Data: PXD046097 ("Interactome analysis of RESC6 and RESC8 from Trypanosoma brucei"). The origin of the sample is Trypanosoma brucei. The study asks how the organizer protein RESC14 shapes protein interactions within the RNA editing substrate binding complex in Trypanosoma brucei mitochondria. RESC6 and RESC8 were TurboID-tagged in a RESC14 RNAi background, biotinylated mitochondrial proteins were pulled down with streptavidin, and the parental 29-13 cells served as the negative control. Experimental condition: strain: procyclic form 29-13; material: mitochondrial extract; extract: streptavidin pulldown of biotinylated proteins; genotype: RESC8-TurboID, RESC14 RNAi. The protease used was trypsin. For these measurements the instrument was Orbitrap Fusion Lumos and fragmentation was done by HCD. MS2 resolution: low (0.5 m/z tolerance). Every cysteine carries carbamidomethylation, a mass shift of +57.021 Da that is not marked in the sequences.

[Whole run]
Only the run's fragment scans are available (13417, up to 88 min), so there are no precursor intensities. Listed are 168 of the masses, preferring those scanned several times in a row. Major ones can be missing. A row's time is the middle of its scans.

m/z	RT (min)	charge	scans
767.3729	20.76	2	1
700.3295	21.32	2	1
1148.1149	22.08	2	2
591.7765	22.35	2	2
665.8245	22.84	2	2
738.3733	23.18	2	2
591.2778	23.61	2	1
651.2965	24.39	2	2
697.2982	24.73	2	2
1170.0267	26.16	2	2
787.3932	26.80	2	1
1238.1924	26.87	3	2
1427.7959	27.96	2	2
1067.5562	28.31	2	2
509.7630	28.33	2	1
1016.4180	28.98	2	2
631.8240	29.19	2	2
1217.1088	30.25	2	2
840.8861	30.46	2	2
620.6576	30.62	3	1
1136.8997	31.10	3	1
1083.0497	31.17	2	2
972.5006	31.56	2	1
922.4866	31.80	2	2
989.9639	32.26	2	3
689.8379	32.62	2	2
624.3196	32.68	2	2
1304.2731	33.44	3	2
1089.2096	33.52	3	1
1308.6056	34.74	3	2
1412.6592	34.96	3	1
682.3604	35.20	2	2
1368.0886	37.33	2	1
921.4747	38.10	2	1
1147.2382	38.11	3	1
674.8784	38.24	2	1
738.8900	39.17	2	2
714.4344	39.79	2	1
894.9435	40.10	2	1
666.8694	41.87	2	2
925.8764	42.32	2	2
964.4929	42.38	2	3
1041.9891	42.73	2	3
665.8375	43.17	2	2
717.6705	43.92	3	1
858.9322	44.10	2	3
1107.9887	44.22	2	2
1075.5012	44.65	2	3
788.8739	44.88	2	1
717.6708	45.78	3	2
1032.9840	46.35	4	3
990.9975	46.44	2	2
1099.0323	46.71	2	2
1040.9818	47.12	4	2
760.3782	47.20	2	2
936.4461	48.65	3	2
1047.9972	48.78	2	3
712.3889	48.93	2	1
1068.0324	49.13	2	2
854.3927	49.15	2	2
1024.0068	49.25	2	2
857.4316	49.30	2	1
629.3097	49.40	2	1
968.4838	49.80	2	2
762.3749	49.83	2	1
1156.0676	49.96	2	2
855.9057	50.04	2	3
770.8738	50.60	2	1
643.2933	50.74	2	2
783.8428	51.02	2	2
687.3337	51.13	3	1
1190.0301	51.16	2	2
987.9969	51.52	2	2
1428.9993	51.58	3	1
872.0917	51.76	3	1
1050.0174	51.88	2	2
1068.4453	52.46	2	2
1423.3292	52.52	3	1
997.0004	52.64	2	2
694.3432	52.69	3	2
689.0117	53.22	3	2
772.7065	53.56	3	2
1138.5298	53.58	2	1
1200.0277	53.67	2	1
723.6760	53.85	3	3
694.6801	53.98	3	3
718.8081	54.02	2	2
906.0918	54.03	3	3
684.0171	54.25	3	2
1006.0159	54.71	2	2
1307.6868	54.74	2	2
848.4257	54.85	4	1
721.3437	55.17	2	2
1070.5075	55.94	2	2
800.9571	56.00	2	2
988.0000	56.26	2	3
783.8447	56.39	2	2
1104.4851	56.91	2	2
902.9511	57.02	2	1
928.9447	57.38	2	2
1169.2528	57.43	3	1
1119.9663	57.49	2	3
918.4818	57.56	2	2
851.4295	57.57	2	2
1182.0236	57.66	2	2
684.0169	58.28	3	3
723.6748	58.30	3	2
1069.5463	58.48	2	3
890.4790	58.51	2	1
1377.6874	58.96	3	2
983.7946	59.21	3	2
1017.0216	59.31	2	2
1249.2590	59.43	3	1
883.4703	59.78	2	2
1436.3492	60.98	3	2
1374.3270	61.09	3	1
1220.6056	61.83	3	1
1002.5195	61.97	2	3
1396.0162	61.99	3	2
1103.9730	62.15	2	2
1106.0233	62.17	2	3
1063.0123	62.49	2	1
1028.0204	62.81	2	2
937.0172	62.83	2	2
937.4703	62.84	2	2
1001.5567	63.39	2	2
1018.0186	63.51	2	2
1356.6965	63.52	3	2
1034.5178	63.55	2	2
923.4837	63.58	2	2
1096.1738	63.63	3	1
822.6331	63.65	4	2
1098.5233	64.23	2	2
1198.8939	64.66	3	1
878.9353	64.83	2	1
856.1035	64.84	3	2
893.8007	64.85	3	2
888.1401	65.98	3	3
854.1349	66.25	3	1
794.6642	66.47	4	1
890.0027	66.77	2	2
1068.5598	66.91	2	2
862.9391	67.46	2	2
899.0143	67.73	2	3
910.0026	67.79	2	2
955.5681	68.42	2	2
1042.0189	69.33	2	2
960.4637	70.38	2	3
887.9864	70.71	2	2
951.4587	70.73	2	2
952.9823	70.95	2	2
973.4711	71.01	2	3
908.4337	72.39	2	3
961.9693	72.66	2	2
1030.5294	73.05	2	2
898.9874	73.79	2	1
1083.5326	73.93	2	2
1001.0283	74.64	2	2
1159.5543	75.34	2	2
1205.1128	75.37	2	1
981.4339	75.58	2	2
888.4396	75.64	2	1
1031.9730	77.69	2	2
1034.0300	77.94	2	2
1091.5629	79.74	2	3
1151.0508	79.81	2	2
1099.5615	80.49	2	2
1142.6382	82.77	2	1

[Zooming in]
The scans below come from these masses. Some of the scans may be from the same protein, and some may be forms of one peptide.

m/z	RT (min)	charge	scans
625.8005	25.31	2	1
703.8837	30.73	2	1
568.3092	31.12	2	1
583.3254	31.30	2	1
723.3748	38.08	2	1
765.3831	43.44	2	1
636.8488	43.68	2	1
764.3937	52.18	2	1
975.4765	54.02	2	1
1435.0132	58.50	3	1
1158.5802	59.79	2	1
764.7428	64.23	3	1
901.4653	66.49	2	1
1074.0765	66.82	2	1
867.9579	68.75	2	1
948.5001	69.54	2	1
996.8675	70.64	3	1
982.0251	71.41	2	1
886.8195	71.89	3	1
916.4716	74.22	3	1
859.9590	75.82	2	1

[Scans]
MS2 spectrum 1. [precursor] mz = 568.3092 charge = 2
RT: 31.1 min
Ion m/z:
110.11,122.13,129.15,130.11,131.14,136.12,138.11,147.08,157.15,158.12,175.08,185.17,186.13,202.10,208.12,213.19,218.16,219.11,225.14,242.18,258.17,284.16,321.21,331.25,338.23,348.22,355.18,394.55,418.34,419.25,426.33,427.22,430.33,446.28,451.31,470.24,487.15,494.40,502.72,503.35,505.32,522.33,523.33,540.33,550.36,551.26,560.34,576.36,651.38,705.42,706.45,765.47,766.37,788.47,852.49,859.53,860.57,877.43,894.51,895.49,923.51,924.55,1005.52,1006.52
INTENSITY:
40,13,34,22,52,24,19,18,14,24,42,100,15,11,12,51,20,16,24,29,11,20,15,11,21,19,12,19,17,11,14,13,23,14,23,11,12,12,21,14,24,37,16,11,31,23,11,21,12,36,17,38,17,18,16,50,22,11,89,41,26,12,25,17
Peaks accounted for:
y1	147.08
y2	218.16
y3	331.25
y4	418.34
y5	505.32
y6	576.36
y7	705.42
y8	852.49
y9	923.51
b2	213.19
b3	284.16
b5	560.34
y1-H2O	129.15
a2	185.17
y7 M+1	706.45
y9 M+1	924.55
Best match: VLAM[Oxidation]EASSIAK
Certainty: firm
Protein: Uncharacterized protein (Tb11.47.0020, Q387C3)

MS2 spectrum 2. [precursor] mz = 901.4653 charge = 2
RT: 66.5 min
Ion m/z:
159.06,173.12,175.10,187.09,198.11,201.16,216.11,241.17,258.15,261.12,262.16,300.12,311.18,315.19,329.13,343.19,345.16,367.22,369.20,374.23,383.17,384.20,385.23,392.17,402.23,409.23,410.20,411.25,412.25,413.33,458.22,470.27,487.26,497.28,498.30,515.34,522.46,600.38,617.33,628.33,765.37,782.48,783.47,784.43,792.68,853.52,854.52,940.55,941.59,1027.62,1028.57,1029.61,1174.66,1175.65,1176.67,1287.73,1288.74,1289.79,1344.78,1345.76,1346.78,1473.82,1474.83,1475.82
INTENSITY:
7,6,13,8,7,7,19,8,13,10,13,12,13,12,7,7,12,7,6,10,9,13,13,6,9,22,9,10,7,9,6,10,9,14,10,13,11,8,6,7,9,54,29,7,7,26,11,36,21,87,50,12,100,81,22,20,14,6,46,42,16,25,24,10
Peaks accounted for:
y1	175.10
y2	262.16
y3	409.23
y4	522.46
y6	782.48
y7	853.52
y8	940.55
y9	1027.62
y10	1174.66
y11	1287.73
y12	1344.78
y13	1473.82
b2	201.16
b3	329.13
b4	458.22
b5	515.34
b6	628.33
y3-NH3	392.17
y6-NH3	765.37
y14-H2O²⁺	792.68
b3-H2O	311.18
b5-H2O	497.28
a2	173.12
a5	487.26
a6	600.38
y6 M+1	783.47
y7 M+1	854.52
y8 M+1	941.59
y9 M+1	1028.57
y10 M+1	1175.65
y11 M+1	1288.74
y12 M+1	1345.76
y13 M+1	1474.83
Best match: ISQEGLFSSAPYIFSR
Certainty: firm
Protein: Uncharacterized protein (Tb03.25B21.30, Q57XK5)

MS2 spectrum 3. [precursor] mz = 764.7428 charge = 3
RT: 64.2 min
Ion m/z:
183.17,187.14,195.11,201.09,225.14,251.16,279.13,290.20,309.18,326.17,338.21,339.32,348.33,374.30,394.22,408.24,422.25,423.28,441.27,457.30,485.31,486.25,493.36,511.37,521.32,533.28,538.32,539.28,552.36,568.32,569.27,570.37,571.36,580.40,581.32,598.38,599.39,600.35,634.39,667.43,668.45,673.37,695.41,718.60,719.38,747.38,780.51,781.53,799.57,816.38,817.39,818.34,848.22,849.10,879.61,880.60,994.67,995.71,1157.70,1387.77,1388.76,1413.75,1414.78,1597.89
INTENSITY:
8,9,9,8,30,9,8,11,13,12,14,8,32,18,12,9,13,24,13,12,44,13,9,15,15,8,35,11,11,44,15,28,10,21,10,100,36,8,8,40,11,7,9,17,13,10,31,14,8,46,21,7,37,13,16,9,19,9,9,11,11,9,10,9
Peaks accounted for:
y3	374.30
y4	511.37
y5	568.32
y6	667.43
y7	780.51
y8	879.61
y9	994.67
y10	1157.70
y12	1387.77
y14	1597.89
y14²⁺	799.57
y14³⁺	533.28
y15²⁺	848.22
b2	225.14
b3	338.21
b4	485.31
b5	598.38
b6	695.41
b6²⁺	348.33
b12	1413.75
y4-H2O	493.36
b5-H2O	580.40
a4 or y12-H2O³⁺	457.30
a5 or y10-H2O²⁺	570.37
b4 M+1	486.25
y5 M+1	569.27
b5-H2O M+1	581.32
b5 M+1	599.39
y6 M+1	668.45
y7 M+1	781.53
y8 M+1	880.60
y9 M+1	995.71
y12 M+1	1388.76
b12 M+1	1414.78
Best match: HSLFLPPLDDYDVLVGHNIK
Certainty: firm
Protein: DNA-directed DNA polymerase (Tb11.02.0770, Q386I5)

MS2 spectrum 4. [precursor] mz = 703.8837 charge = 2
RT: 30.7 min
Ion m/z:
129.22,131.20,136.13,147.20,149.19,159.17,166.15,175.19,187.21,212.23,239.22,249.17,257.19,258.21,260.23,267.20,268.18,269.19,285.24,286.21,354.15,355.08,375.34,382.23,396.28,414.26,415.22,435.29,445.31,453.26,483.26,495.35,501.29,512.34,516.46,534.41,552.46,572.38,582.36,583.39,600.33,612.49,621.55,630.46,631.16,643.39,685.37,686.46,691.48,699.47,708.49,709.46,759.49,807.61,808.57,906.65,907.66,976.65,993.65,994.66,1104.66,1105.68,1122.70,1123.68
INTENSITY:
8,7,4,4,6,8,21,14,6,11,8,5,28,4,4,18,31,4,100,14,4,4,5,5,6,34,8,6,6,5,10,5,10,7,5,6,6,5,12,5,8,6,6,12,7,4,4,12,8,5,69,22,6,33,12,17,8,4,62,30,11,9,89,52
Peaks accounted for:
y1	175.19
y3	375.34
y4	512.34
y6	708.49
y7	807.61
y8	906.65
y9	993.65
y10	1122.70
y11²⁺	630.46
b2	285.24
b3	414.26
b4	501.29
b5	600.33
b6	699.47
y4-NH3	495.35
y6-NH3	691.48
y9-NH3	976.65
y10-H2O	1104.66
b2-H2O	267.20
b3-H2O	396.28
b4-H2O	483.26
b5-H2O	582.36
a5	572.38
a2 or y2-NH3	257.19
b3 M+1	415.22
b5-H2O M+1	583.39
y6 M+1	709.46
y7 M+1	808.57
y8 M+1	907.66
y9 M+1	994.66
y10 M+1	1123.68
Best match: FHESVVPVHTVR
Certainty: firm
Protein: NAD-specific glutamate dehydrogenase (Tb09.160.4310, Q38EX6)

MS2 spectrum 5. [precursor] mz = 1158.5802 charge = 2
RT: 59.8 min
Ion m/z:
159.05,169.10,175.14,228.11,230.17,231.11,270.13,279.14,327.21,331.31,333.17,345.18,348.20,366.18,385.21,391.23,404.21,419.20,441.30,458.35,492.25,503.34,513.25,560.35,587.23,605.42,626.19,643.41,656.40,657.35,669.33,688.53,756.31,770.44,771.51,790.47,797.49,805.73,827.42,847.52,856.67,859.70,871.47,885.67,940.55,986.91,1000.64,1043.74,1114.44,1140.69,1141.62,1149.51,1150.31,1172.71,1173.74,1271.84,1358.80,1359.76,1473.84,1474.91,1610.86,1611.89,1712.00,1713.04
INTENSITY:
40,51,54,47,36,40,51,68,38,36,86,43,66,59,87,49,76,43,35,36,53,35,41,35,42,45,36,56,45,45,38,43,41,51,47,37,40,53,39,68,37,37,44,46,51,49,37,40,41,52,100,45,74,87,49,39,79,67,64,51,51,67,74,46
Peaks accounted for:
y1	175.14
y4	458.35
y7	770.44
y8	885.67
y9	1000.64
y11	1172.71
y12	1271.84
y13	1358.80
y14	1473.84
y15	1610.86
y16	1712.00
y16²⁺	856.67
y19²⁺	1043.74
b2	231.11
b3	345.18
b4	492.25
b5	605.42
b3-H2O	327.21
prec-H2O²⁺	1149.51
y11 M+1	1173.74
y13 M+1	1359.76
y14 M+1	1474.91
y16 M+1	1713.04
Best match: TENFLTHDSVTADDIAQVIAR
Certainty: firm
Protein: ATP-dependent Clp protease subunit, heat shock protein 78 (HSP78), putative (10C8.315, Q587G1)

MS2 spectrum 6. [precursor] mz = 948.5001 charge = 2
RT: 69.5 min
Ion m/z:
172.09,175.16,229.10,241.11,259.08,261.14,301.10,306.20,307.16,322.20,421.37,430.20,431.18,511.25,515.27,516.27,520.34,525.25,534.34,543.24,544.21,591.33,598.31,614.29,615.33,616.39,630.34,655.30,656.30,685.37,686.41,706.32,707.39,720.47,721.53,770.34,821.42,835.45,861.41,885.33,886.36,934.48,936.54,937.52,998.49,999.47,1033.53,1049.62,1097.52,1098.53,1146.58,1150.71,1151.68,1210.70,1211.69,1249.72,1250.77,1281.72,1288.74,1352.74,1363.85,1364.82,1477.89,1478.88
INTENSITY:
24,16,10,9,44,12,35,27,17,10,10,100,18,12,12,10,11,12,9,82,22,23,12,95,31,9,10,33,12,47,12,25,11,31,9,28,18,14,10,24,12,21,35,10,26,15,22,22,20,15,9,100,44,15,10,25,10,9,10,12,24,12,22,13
Peaks accounted for:
y1	175.16
y2	322.20
y3	421.37
y4	520.34
y6	720.47
y7	835.45
y8	936.54
y9	1049.62
y9²⁺	525.25
y10	1150.71
y11	1249.72
y12	1363.85
y13	1477.89
b3	306.20
b5-H2O	515.27
b6-NH3	630.34
y6 M+1	721.53
y8 M+1	937.52
y10 M+1	1151.68
y11 M+1	1250.77
y12 M+1	1364.82
y13 M+1	1478.88
Best match: SAFLNNVTITDAEVVFR
Certainty: firm
Protein: DNA-directed DNA polymerase (Tb11.02.0770, Q386I5)

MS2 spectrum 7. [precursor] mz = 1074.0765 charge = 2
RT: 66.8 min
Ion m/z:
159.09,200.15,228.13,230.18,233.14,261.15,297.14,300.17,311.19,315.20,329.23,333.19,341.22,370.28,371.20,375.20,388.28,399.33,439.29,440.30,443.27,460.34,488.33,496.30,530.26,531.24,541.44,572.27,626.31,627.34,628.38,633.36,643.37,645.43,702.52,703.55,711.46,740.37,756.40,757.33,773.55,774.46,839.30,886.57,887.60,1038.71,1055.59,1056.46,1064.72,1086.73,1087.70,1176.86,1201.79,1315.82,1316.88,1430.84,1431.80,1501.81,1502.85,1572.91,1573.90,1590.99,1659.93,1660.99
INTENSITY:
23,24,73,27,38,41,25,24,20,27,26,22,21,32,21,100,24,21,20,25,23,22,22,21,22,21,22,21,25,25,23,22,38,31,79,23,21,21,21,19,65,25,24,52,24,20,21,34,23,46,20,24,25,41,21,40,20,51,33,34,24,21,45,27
Peaks accounted for:
y3	388.28
y6	645.43
y7	702.52
y8	773.55
y9	886.57
y11	1086.73
y12	1201.79
y13	1315.82
y14	1430.84
y15	1501.81
y16	1572.91
y17	1659.93
b2	261.15
b3	375.20
b4	488.33
y3-H2O	370.28
a2	233.14
a4	460.34
y7 M+1	703.55
y8 M+1	774.46
y9 M+1	887.60
y11 M+1	1087.70
y13 M+1	1316.88
y14 M+1	1431.80
y16 M+1	1573.90
y17 M+1	1660.99
Best match: FLNLSAADNDSLLAGGSIQLK
Certainty: firm
Protein: NAD-specific glutamate dehydrogenase (Tb09.160.4310, Q38EX6)

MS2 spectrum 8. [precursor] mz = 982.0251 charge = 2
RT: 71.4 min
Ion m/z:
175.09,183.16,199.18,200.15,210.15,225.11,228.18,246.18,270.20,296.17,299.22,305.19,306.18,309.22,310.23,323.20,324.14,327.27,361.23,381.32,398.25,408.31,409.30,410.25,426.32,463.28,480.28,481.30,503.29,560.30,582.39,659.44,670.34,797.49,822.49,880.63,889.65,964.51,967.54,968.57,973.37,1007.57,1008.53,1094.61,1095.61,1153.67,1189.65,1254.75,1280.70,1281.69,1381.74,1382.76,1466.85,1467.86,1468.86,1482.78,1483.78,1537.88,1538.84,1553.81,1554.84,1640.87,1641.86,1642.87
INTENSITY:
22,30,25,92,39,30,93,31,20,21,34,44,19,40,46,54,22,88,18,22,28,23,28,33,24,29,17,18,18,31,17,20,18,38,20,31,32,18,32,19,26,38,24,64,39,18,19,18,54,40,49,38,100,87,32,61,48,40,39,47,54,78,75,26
Peaks accounted for:
y3	361.23
y6	797.49
y8	967.54
y9	1153.67
y10	1254.75
y12	1466.85
y13	1537.88
b2	228.18
b3	327.27
b4	426.32
b2-H2O	210.15
b3-H2O	309.22
b3-NH3	310.23
b4-H2O	408.31
b4-NH3	409.30
b5-NH3	480.28
a2	200.15
a3	299.22
a4	398.25
prec-H2O²⁺	973.37
y8 M+1	968.57
y12 M+1	1467.86
y13 M+1	1538.84
Best match: QVVVAPDTWGICYLTLK
Certainty: firm
Protein: DNA-directed DNA polymerase (Tb11.02.0770, Q386I5)

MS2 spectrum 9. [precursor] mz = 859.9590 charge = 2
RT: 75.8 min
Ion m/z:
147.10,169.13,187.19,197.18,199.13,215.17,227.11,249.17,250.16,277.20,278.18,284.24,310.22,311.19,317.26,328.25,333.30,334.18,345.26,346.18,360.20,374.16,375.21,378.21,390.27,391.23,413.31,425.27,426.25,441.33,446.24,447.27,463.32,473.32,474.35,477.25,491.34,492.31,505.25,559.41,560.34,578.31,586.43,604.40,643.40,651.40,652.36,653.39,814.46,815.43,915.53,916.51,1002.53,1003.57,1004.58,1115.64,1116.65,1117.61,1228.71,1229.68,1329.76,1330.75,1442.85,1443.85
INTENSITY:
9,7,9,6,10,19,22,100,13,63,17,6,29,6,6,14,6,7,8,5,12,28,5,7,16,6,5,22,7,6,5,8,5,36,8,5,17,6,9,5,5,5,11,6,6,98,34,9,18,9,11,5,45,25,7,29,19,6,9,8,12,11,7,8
Peaks accounted for:
y1	147.10
y2	278.18
y3	425.27
y5	651.40
y6	814.46
y7	915.53
y8	1002.53
y9	1115.64
y10	1228.71
y11	1329.76
y12	1442.85
b2	277.20
b3	390.27
b4	491.34
b5	604.40
b4-H2O	473.32
b5-H2O	586.43
a2	249.17
a4	463.32
b3 M+1	391.23
y3 M+1	426.25
b4 M+1	492.31
y5 M+1	652.36
y6 M+1	815.43
y7 M+1	916.51
y8 M+1	1003.57
y9 M+1	1116.65
y10 M+1	1229.68
y11 M+1	1330.75
y12 M+1	1443.85
Best match: YILTLISTYPEFMK
Certainty: firm
Protein: NAD-specific glutamate dehydrogenase (Tb09.160.4310, Q38EX6)

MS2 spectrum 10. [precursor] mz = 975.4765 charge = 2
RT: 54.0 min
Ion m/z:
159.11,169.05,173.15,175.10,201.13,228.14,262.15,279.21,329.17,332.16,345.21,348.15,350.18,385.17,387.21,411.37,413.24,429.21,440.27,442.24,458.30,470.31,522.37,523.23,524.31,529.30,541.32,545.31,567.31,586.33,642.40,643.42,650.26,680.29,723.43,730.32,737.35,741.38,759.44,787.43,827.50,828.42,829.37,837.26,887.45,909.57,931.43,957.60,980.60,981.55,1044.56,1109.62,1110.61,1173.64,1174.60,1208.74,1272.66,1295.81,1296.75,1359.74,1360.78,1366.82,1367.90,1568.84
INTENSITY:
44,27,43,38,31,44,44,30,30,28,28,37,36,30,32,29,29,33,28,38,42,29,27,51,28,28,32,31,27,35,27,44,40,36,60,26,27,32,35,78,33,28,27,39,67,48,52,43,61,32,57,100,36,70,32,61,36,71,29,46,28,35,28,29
Peaks accounted for:
y1	175.10
y2	262.15
y4	522.37
y5	650.26
y6	787.43
y9	1044.56
y10	1173.64
y11	1272.66
y12	1359.74
y12²⁺	680.29
b4-H2O	387.21
b8-H2O	759.44
y10 M+1	1174.60
y12 M+1	1360.78
Best match: GIFSDASVEASVHQLM[Oxidation]SR
Certainty: firm
Protein: NAD-specific glutamate dehydrogenase (Tb09.160.4310, Q38EX6)

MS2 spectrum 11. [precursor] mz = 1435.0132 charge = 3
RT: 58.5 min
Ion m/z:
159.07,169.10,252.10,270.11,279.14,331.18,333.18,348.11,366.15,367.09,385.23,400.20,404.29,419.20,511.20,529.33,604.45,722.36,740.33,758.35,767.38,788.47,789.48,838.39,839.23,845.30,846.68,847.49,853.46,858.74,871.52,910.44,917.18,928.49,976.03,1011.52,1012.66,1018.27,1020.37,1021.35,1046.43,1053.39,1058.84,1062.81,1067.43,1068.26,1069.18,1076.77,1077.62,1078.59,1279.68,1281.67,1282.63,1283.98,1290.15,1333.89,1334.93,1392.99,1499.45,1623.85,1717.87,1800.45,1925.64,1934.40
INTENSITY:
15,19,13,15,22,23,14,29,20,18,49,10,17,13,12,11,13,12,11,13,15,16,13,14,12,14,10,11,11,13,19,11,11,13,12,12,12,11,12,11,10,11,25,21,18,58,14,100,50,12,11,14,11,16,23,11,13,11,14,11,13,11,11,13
Peaks accounted for:
y7	838.39
y10²⁺	604.45
y16²⁺	928.49
y35³⁺	1281.67
b11	1020.37
b20²⁺	1011.52
b25-H2O²⁺	1279.68
y19²⁺ or y9-NH3	1076.77
Best match: SGNNSGN[Deamidated]GDDTANCDVDTLLQPLSEHGVLLNVRNPSEHVR via the M+1 peak
Certainty: speculative
Other contenders: SGN[Deamidated]NSGNGDDTANCDVDTLLQPLSEHGVLLNVRNPSEHVR via the M+1 peak (speculative); SGNN[Deamidated]SGNGDDTANCDVDTLLQPLSEHGVLLNVRNPSEHVR via the M+1 peak (speculative)
Protein: Abnormal spindle-like microcephaly-associated protein ASH domain-containing protein (10C8.125, Q587H7), if the peptide is right

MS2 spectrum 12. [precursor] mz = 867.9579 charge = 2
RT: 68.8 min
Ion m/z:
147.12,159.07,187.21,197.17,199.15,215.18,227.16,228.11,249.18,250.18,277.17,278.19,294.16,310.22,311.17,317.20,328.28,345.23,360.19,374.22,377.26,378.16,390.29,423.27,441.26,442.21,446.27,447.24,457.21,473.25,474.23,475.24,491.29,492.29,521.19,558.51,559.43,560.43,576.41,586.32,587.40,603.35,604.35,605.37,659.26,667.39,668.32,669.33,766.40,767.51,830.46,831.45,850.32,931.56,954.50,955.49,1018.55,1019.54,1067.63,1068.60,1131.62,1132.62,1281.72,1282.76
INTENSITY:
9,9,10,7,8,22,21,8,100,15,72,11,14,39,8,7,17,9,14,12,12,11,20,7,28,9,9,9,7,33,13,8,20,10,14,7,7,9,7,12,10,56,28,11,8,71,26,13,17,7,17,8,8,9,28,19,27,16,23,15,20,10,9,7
Relative to scan 9, this peptide measures about 16.00 Da heavier. Recurring here: that scan's b2, b3, b4 and y1. Moved by the same mass: that scan's y2 to 294.16, y3 to 441.26, y5 to 667.39, y6 to 830.46, y7 to 931.56.
Peaks accounted for:
y1	147.12
y2	294.16
y3	441.26
y5	667.39
y6	830.46
y7	931.56
y8	1018.55
y9	1131.62
b2	277.17
b3	390.29
b4	491.29
y3-H2O	423.27
y7-H2O²⁺	457.21
b4-H2O	473.25
b5-H2O	586.32
a2	249.18
a5	576.41
y3 M+1	442.21
b4-H2O M+1	474.23
y5 M+1	668.32
y6 M+1	831.45
y8 M+1	1019.54
y9 M+1	1132.62
Best match: YILTLISTYPEFM[Oxidation]K
Certainty: firm
Protein: NAD-specific glutamate dehydrogenase (Tb09.160.4310, Q38EX6)

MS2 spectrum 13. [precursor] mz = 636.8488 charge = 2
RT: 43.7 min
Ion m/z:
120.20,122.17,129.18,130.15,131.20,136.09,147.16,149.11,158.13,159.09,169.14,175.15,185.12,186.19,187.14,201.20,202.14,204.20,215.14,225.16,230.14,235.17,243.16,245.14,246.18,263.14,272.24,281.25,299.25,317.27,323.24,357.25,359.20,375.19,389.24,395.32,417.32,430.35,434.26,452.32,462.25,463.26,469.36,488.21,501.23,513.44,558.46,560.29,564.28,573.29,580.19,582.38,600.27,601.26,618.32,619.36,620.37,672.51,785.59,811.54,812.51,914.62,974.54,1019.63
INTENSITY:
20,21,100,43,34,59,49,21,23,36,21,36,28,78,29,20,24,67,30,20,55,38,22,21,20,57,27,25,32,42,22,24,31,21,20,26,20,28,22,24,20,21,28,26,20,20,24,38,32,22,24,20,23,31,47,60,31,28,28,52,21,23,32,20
Peaks accounted for:
y1	175.15
y3	359.20
y4	488.21
y6	672.51
y1-NH3	158.13
a2	201.20
y5 or b6	601.26
Best match: DLSVADALEIAR
Certainty: tentative
Protein: tRNA ligase phosphodiesterase domain-containing protein (Tb08.26A17.20, Q57XG4), if the peptide is right

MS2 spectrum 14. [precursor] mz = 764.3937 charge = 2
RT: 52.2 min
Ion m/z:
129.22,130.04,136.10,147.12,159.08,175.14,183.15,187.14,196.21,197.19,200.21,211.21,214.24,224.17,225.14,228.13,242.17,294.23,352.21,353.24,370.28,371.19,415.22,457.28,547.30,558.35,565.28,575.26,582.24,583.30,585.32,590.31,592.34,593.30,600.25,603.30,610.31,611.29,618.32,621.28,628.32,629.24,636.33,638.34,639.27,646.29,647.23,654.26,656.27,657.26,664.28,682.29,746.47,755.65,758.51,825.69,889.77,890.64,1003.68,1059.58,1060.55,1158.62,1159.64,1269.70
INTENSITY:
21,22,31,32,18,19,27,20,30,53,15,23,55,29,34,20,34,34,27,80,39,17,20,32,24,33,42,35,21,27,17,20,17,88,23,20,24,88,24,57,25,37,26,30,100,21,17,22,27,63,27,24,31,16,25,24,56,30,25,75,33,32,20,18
Peaks accounted for:
y1	147.12
y2	294.23
y3	457.28
y4	558.35
y6	758.51
y9	1059.58
y10	1158.62
b2	242.17
b3	370.28
y1-H2O	129.22
y1-NH3	130.04
y11-NH3	1269.70
b2-H2O	224.17
b2-NH3	225.14
b3-H2O	352.21
b3-NH3	353.24
b6-NH3	638.34
a2	214.24
prec-H2O²⁺	755.65
Imm-Y	136.10
y9 M+1	1060.55
y10 M+1	1159.64
Best match: QLQVGEDSLTYFK
Certainty: firm
Protein: DNA-directed DNA polymerase (Tb11.02.0770, Q386I5)

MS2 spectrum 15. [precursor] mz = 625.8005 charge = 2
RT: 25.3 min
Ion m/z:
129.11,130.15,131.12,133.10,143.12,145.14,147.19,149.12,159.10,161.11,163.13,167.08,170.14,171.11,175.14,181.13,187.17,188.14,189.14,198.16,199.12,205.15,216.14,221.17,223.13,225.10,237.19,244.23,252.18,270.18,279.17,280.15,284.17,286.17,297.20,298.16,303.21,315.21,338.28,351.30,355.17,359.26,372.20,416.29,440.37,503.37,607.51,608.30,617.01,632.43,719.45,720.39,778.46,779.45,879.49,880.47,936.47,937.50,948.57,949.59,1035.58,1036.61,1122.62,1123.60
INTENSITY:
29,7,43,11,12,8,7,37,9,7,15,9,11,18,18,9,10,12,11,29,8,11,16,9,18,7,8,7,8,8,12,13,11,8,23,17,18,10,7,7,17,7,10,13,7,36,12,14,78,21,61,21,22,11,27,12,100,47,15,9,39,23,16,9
Peaks accounted for:
y1	175.14
y3	303.21
y4	416.29
y5	503.37
y6	632.43
y7	719.45
y8	879.49
y8²⁺	440.37
y9	936.47
y10	1035.58
y11	1122.62
b2	216.14
b3	315.21
b4	372.20
b9	948.57
y3-NH3	286.17
y7-H2O²⁺	351.30
b2-H2O	198.16
b3-H2O	297.20
b4-NH3	355.17
a2	188.14
prec-H2O²⁺	617.01
y7 M+1	720.39
y8 M+1	880.47
y9 M+1	937.50
b9 M+1	949.59
y10 M+1	1036.61
y11 M+1	1123.60
Best match: QSVGCSESLGAR
Certainty: firm
Protein: Uncharacterized protein (Tb11.47.0020, Q387C3)

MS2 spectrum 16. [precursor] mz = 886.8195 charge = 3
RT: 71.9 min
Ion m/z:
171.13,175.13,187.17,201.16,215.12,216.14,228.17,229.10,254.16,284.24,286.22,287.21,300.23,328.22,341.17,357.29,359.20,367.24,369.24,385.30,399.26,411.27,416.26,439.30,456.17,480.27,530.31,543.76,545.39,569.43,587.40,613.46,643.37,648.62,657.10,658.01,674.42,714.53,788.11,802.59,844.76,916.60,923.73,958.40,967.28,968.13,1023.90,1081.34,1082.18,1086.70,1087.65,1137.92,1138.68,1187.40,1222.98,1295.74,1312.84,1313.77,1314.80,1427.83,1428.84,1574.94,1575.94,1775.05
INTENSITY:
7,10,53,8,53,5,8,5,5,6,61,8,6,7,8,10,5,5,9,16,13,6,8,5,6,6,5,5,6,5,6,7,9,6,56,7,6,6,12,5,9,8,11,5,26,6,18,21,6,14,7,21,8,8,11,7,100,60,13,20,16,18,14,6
Peaks accounted for:
y1	175.13
y3	416.26
y4	545.39
y5	674.42
y6	802.59
y7	916.60
y9	1086.70
y11	1312.84
y11²⁺	657.10
y12	1427.83
y12²⁺	714.53
y13	1574.94
y13²⁺	788.11
y14²⁺	844.76
y15	1775.05
y16²⁺	923.73
y17²⁺	967.28
y18²⁺	1023.90
y19²⁺	1081.34
y20²⁺	1137.92
y21²⁺	1187.40
y22²⁺	1222.98
b2	215.12
b3	286.22
b4	385.30
b6	613.46
y3-NH3	399.26
y11-NH3	1295.74
b4-H2O	367.24
a2	187.17
a4	357.29
y9 M+1	1087.65
y11 M+1	1313.77
y12 M+1	1428.84
y13 M+1	1575.94
Best match: TLAVLDISASLFDPEGLNKEELKR
Certainty: firm
Protein: NAD-specific glutamate dehydrogenase (Tb09.160.4310, Q38EX6)

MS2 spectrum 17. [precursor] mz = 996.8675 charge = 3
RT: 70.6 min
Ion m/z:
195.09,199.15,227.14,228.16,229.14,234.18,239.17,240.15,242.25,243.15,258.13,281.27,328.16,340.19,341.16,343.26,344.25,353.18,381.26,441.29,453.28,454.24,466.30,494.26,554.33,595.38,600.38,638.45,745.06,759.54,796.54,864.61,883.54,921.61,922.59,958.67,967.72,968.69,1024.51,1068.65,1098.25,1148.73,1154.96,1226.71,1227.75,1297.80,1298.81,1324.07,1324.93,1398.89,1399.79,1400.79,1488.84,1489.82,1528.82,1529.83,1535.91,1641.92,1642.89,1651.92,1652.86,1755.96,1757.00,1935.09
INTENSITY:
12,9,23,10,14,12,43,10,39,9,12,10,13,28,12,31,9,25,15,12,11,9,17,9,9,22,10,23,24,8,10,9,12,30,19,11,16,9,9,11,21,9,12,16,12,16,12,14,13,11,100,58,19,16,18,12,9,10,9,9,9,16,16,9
Peaks accounted for:
y2	234.18
y3	381.26
y4	494.26
y6	638.45
y9	921.61
y10	1068.65
y12	1226.71
y13	1297.80
y14	1398.89
y15	1535.91
y19²⁺	967.72
y20²⁺	1024.51
y25²⁺	1324.07
b2	242.25
b3	343.26
y15-H2O²⁺	759.54
y19-H2O²⁺	958.67
y9 M+1	922.59
y12 M+1	1227.75
y13 M+1	1298.81
Best match: LKTPEIIFLGPDEHTAGTFPSVGSLFSK
Certainty: firm
Protein: NAD-specific glutamate dehydrogenase (Tb09.160.4310, Q38EX6)

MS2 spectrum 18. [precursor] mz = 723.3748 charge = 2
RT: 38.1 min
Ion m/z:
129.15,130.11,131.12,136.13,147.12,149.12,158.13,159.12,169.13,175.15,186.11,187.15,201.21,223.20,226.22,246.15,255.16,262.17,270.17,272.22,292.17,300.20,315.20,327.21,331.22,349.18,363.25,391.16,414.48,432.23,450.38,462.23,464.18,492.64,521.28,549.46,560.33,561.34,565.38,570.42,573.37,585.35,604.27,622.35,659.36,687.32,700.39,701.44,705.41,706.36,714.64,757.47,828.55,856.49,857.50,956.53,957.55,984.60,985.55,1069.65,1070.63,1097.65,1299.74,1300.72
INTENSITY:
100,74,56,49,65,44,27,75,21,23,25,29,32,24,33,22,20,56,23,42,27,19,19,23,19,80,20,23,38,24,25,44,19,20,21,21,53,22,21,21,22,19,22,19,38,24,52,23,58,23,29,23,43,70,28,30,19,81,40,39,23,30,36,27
Peaks accounted for:
y1	147.12
y2	262.17
y3	349.18
y4	462.23
b2	300.20
b4	585.35
b5	700.39
b6	757.47
b7	856.49
b8	984.60
b9	1097.65
b9²⁺	549.46
b11	1299.74
y1-H2O	129.15
y3-H2O	331.22
a2	272.22
a8	956.53
prec-H2O²⁺	714.64
b5 M+1	701.44
b7 M+1	857.50
b8 M+1	985.55
b11 M+1	1300.72
Best match: WLREDGVQLSDK
Certainty: firm
Protein: Uncharacterized protein (Tb03.25B21.30, Q57XK5)

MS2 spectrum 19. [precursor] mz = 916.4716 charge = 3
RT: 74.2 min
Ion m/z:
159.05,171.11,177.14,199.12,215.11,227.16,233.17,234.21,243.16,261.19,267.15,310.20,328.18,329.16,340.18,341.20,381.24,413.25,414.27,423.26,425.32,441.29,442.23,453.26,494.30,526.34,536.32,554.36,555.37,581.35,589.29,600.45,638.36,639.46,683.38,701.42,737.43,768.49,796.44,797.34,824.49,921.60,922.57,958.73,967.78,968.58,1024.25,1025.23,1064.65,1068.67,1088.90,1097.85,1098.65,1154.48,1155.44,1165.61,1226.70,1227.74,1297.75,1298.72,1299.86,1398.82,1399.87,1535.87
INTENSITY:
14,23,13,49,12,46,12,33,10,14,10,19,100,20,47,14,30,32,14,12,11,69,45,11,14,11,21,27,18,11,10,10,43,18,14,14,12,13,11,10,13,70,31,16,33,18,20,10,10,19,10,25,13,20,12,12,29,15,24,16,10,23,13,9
Relative to scan 17, this peptide measures about 241.19 Da lighter. Shared peaks include scan 17's y9, y10, y12, y13, y14, y15, y19²⁺ and y20²⁺.
Peaks accounted for:
y2	234.21
y3	381.24
y4	494.30
y5	581.35
y6	638.36
y7	737.43
y8	824.49
y9	921.60
y10	1068.67
y12	1226.70
y13	1297.75
y14	1398.82
y15	1535.87
y15²⁺	768.49
y19²⁺	967.78
y20²⁺	1024.25
y21²⁺	1097.85
y22²⁺	1154.48
b2	199.12
b3	328.18
b4	441.29
b5	554.36
b6	701.42
y19-H2O²⁺	958.73
b3-H2O	310.20
b4-H2O	423.26
b5-H2O	536.32
b7-H2O	796.44
a2	171.11
a5	526.34
b6-H2O or y20³⁺	683.38
y6 M+1	639.46
y9 M+1	922.57
y12 M+1	1227.74
y13 M+1	1298.72
y14 M+1	1399.87
Best match: TPEIIFLGPDEHTAGTFPSVGSLFSK
Certainty: firm
Protein: NAD-specific glutamate dehydrogenase (Tb09.160.4310, Q38EX6)

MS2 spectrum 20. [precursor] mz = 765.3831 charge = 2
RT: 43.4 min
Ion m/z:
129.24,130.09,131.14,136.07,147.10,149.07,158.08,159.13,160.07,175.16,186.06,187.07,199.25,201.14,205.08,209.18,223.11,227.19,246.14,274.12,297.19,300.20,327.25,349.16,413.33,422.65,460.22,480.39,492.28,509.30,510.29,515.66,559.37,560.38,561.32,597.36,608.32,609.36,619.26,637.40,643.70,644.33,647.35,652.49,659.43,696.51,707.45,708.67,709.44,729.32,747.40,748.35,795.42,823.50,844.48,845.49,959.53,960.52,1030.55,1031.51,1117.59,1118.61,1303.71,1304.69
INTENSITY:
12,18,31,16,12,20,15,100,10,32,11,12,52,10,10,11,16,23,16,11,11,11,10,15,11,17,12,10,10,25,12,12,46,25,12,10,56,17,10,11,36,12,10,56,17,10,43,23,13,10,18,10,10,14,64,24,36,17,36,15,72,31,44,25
Peaks accounted for:
y1	175.16
y3	349.16
y4	509.30
y5	608.32
y6	707.45
y7	844.48
y8	959.53
y8²⁺	480.39
y9	1030.55
y10	1117.59
y10²⁺	559.37
y11	1303.71
y11²⁺	652.49
b2	227.19
b3	413.33
b7	823.50
y4-NH3	492.28
b2-H2O	209.18
a2	199.25
Imm-W	159.13
y4 M+1	510.29
y5 M+1	609.36
y7 M+1	845.49
y8 M+1	960.52
y9 M+1	1031.51
y10 M+1	1118.61
y11 M+1	1304.69
Best match: LLWSADHVVCSSR
Certainty: firm
Protein: Uncharacterized protein (Tb03.25B21.30, Q57XK5)

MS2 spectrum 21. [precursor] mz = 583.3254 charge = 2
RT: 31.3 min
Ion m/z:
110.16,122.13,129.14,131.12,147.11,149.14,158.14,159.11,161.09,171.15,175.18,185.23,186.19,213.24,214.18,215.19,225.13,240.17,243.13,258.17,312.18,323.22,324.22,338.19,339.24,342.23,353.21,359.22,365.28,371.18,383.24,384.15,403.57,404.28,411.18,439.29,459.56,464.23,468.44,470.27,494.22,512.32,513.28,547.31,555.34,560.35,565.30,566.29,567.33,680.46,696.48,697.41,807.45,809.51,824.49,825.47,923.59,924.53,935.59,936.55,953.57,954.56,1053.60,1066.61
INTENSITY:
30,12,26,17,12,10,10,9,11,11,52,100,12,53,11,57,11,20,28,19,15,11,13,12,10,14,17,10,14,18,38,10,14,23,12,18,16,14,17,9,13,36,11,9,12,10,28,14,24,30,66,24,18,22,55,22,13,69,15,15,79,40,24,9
Peaks accounted for:
y1	175.18
y2	312.18
y3	383.24
y4	512.32
y6	696.48
y7	824.49
y8	953.57
y9	1066.61
b2	213.24
b3	342.23
b4	470.27
y1-NH3	158.14
y3-H2O	365.28
y7-NH3	807.45
b3-H2O	324.22
a2	185.23
y5-H2O or b5-H2O	565.30
Imm-H	110.16
y3 M+1	384.15
y4 M+1	513.28
y6 M+1	697.41
y7 M+1	825.47
y8 M+1	954.56
Best match: VLEQLAEAHR
Certainty: firm
Protein: Uncharacterized protein (Tb03.25B21.30, Q57XK5)

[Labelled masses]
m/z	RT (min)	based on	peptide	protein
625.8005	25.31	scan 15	QSVGCSESLGAR	Uncharacterized protein (Q387C3)
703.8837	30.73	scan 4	FHESVVPVHTVR	NAD-specific glutamate dehydrogenase (Q38EX6)
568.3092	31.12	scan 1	VLAM[Oxidation]EASSIAK	Uncharacterized protein (Q387C3)
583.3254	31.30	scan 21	VLEQLAEAHR	Tb03.25B21.30
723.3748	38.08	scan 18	WLREDGVQLSDK	Tb03.25B21.30
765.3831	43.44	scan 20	LLWSADHVVCSSR	Tb03.25B21.30
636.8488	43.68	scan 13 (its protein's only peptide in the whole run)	DLSVADALEIAR (uncertain)	Tb08.26A17.20, if the peptide is right (rests on one peptide)
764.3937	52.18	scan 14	QLQVGEDSLTYFK	DNA-directed DNA polymerase (Q386I5)
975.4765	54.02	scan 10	GIFSDASVEASVHQLM[Oxidation]SR	NAD-specific glutamate dehydrogenase (Q38EX6)
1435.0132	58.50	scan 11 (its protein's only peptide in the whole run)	SGNNSGN[Deamidated]GDDTANCDVDTLLQPLSEHGVLLNVRNPSEHVR via the M+1 peak (only a guess)	10C8.125, if the peptide is right (rests on one peptide)
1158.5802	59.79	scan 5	TENFLTHDSVTADDIAQVIAR	10C8.315
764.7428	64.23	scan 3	HSLFLPPLDDYDVLVGHNIK	DNA-directed DNA polymerase (Q386I5)
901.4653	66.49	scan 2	ISQEGLFSSAPYIFSR	Tb03.25B21.30
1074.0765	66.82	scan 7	FLNLSAADNDSLLAGGSIQLK	NAD-specific glutamate dehydrogenase (Q38EX6)
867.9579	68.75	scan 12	YILTLISTYPEFM[Oxidation]K	NAD-specific glutamate dehydrogenase (Q38EX6)
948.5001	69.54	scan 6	SAFLNNVTITDAEVVFR	DNA-directed DNA polymerase (Q386I5)
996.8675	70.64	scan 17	LKTPEIIFLGPDEHTAGTFPSVGSLFSK	NAD-specific glutamate dehydrogenase (Q38EX6)
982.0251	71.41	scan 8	QVVVAPDTWGICYLTLK	DNA-directed DNA polymerase (Q386I5)
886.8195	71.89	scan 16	TLAVLDISASLFDPEGLNKEELKR	NAD-specific glutamate dehydrogenase (Q38EX6)
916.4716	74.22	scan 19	TPEIIFLGPDEHTAGTFPSVGSLFSK	NAD-specific glutamate dehydrogenase (Q38EX6)
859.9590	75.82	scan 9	YILTLISTYPEFMK	NAD-specific glutamate dehydrogenase (Q38EX6)

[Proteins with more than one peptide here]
- Scans 1 and 15: 2 peptides of Uncharacterized protein (Tb11.47.0020, Q387C3). These scans cover residues 90-101 and 336-346 of its 398 residues.
- Scans 2, 18, 20 and 21: 4 peptides of Uncharacterized protein (Tb03.25B21.30, Q57XK5). These scans cover residues 186-197, 897-912, 1074-1083 and 1126-1138 of its 1163 residues.
- Scans 3, 6, 8 and 14: 4 peptides of DNA-directed DNA polymerase (Tb11.02.0770, Q386I5). These scans cover residues 159-175, 478-494, 593-612 and 1239-1251 of its 1629 residues.
- Scans 4, 7, 9, 10, 12, 16, 17 and 19: 7 peptides of NAD-specific glutamate dehydrogenase (Tb09.160.4310, Q38EX6). These scans cover residues 42-59, 197-208, 357-370, 561-588, 663-686 and 763-783 of its 992 residues.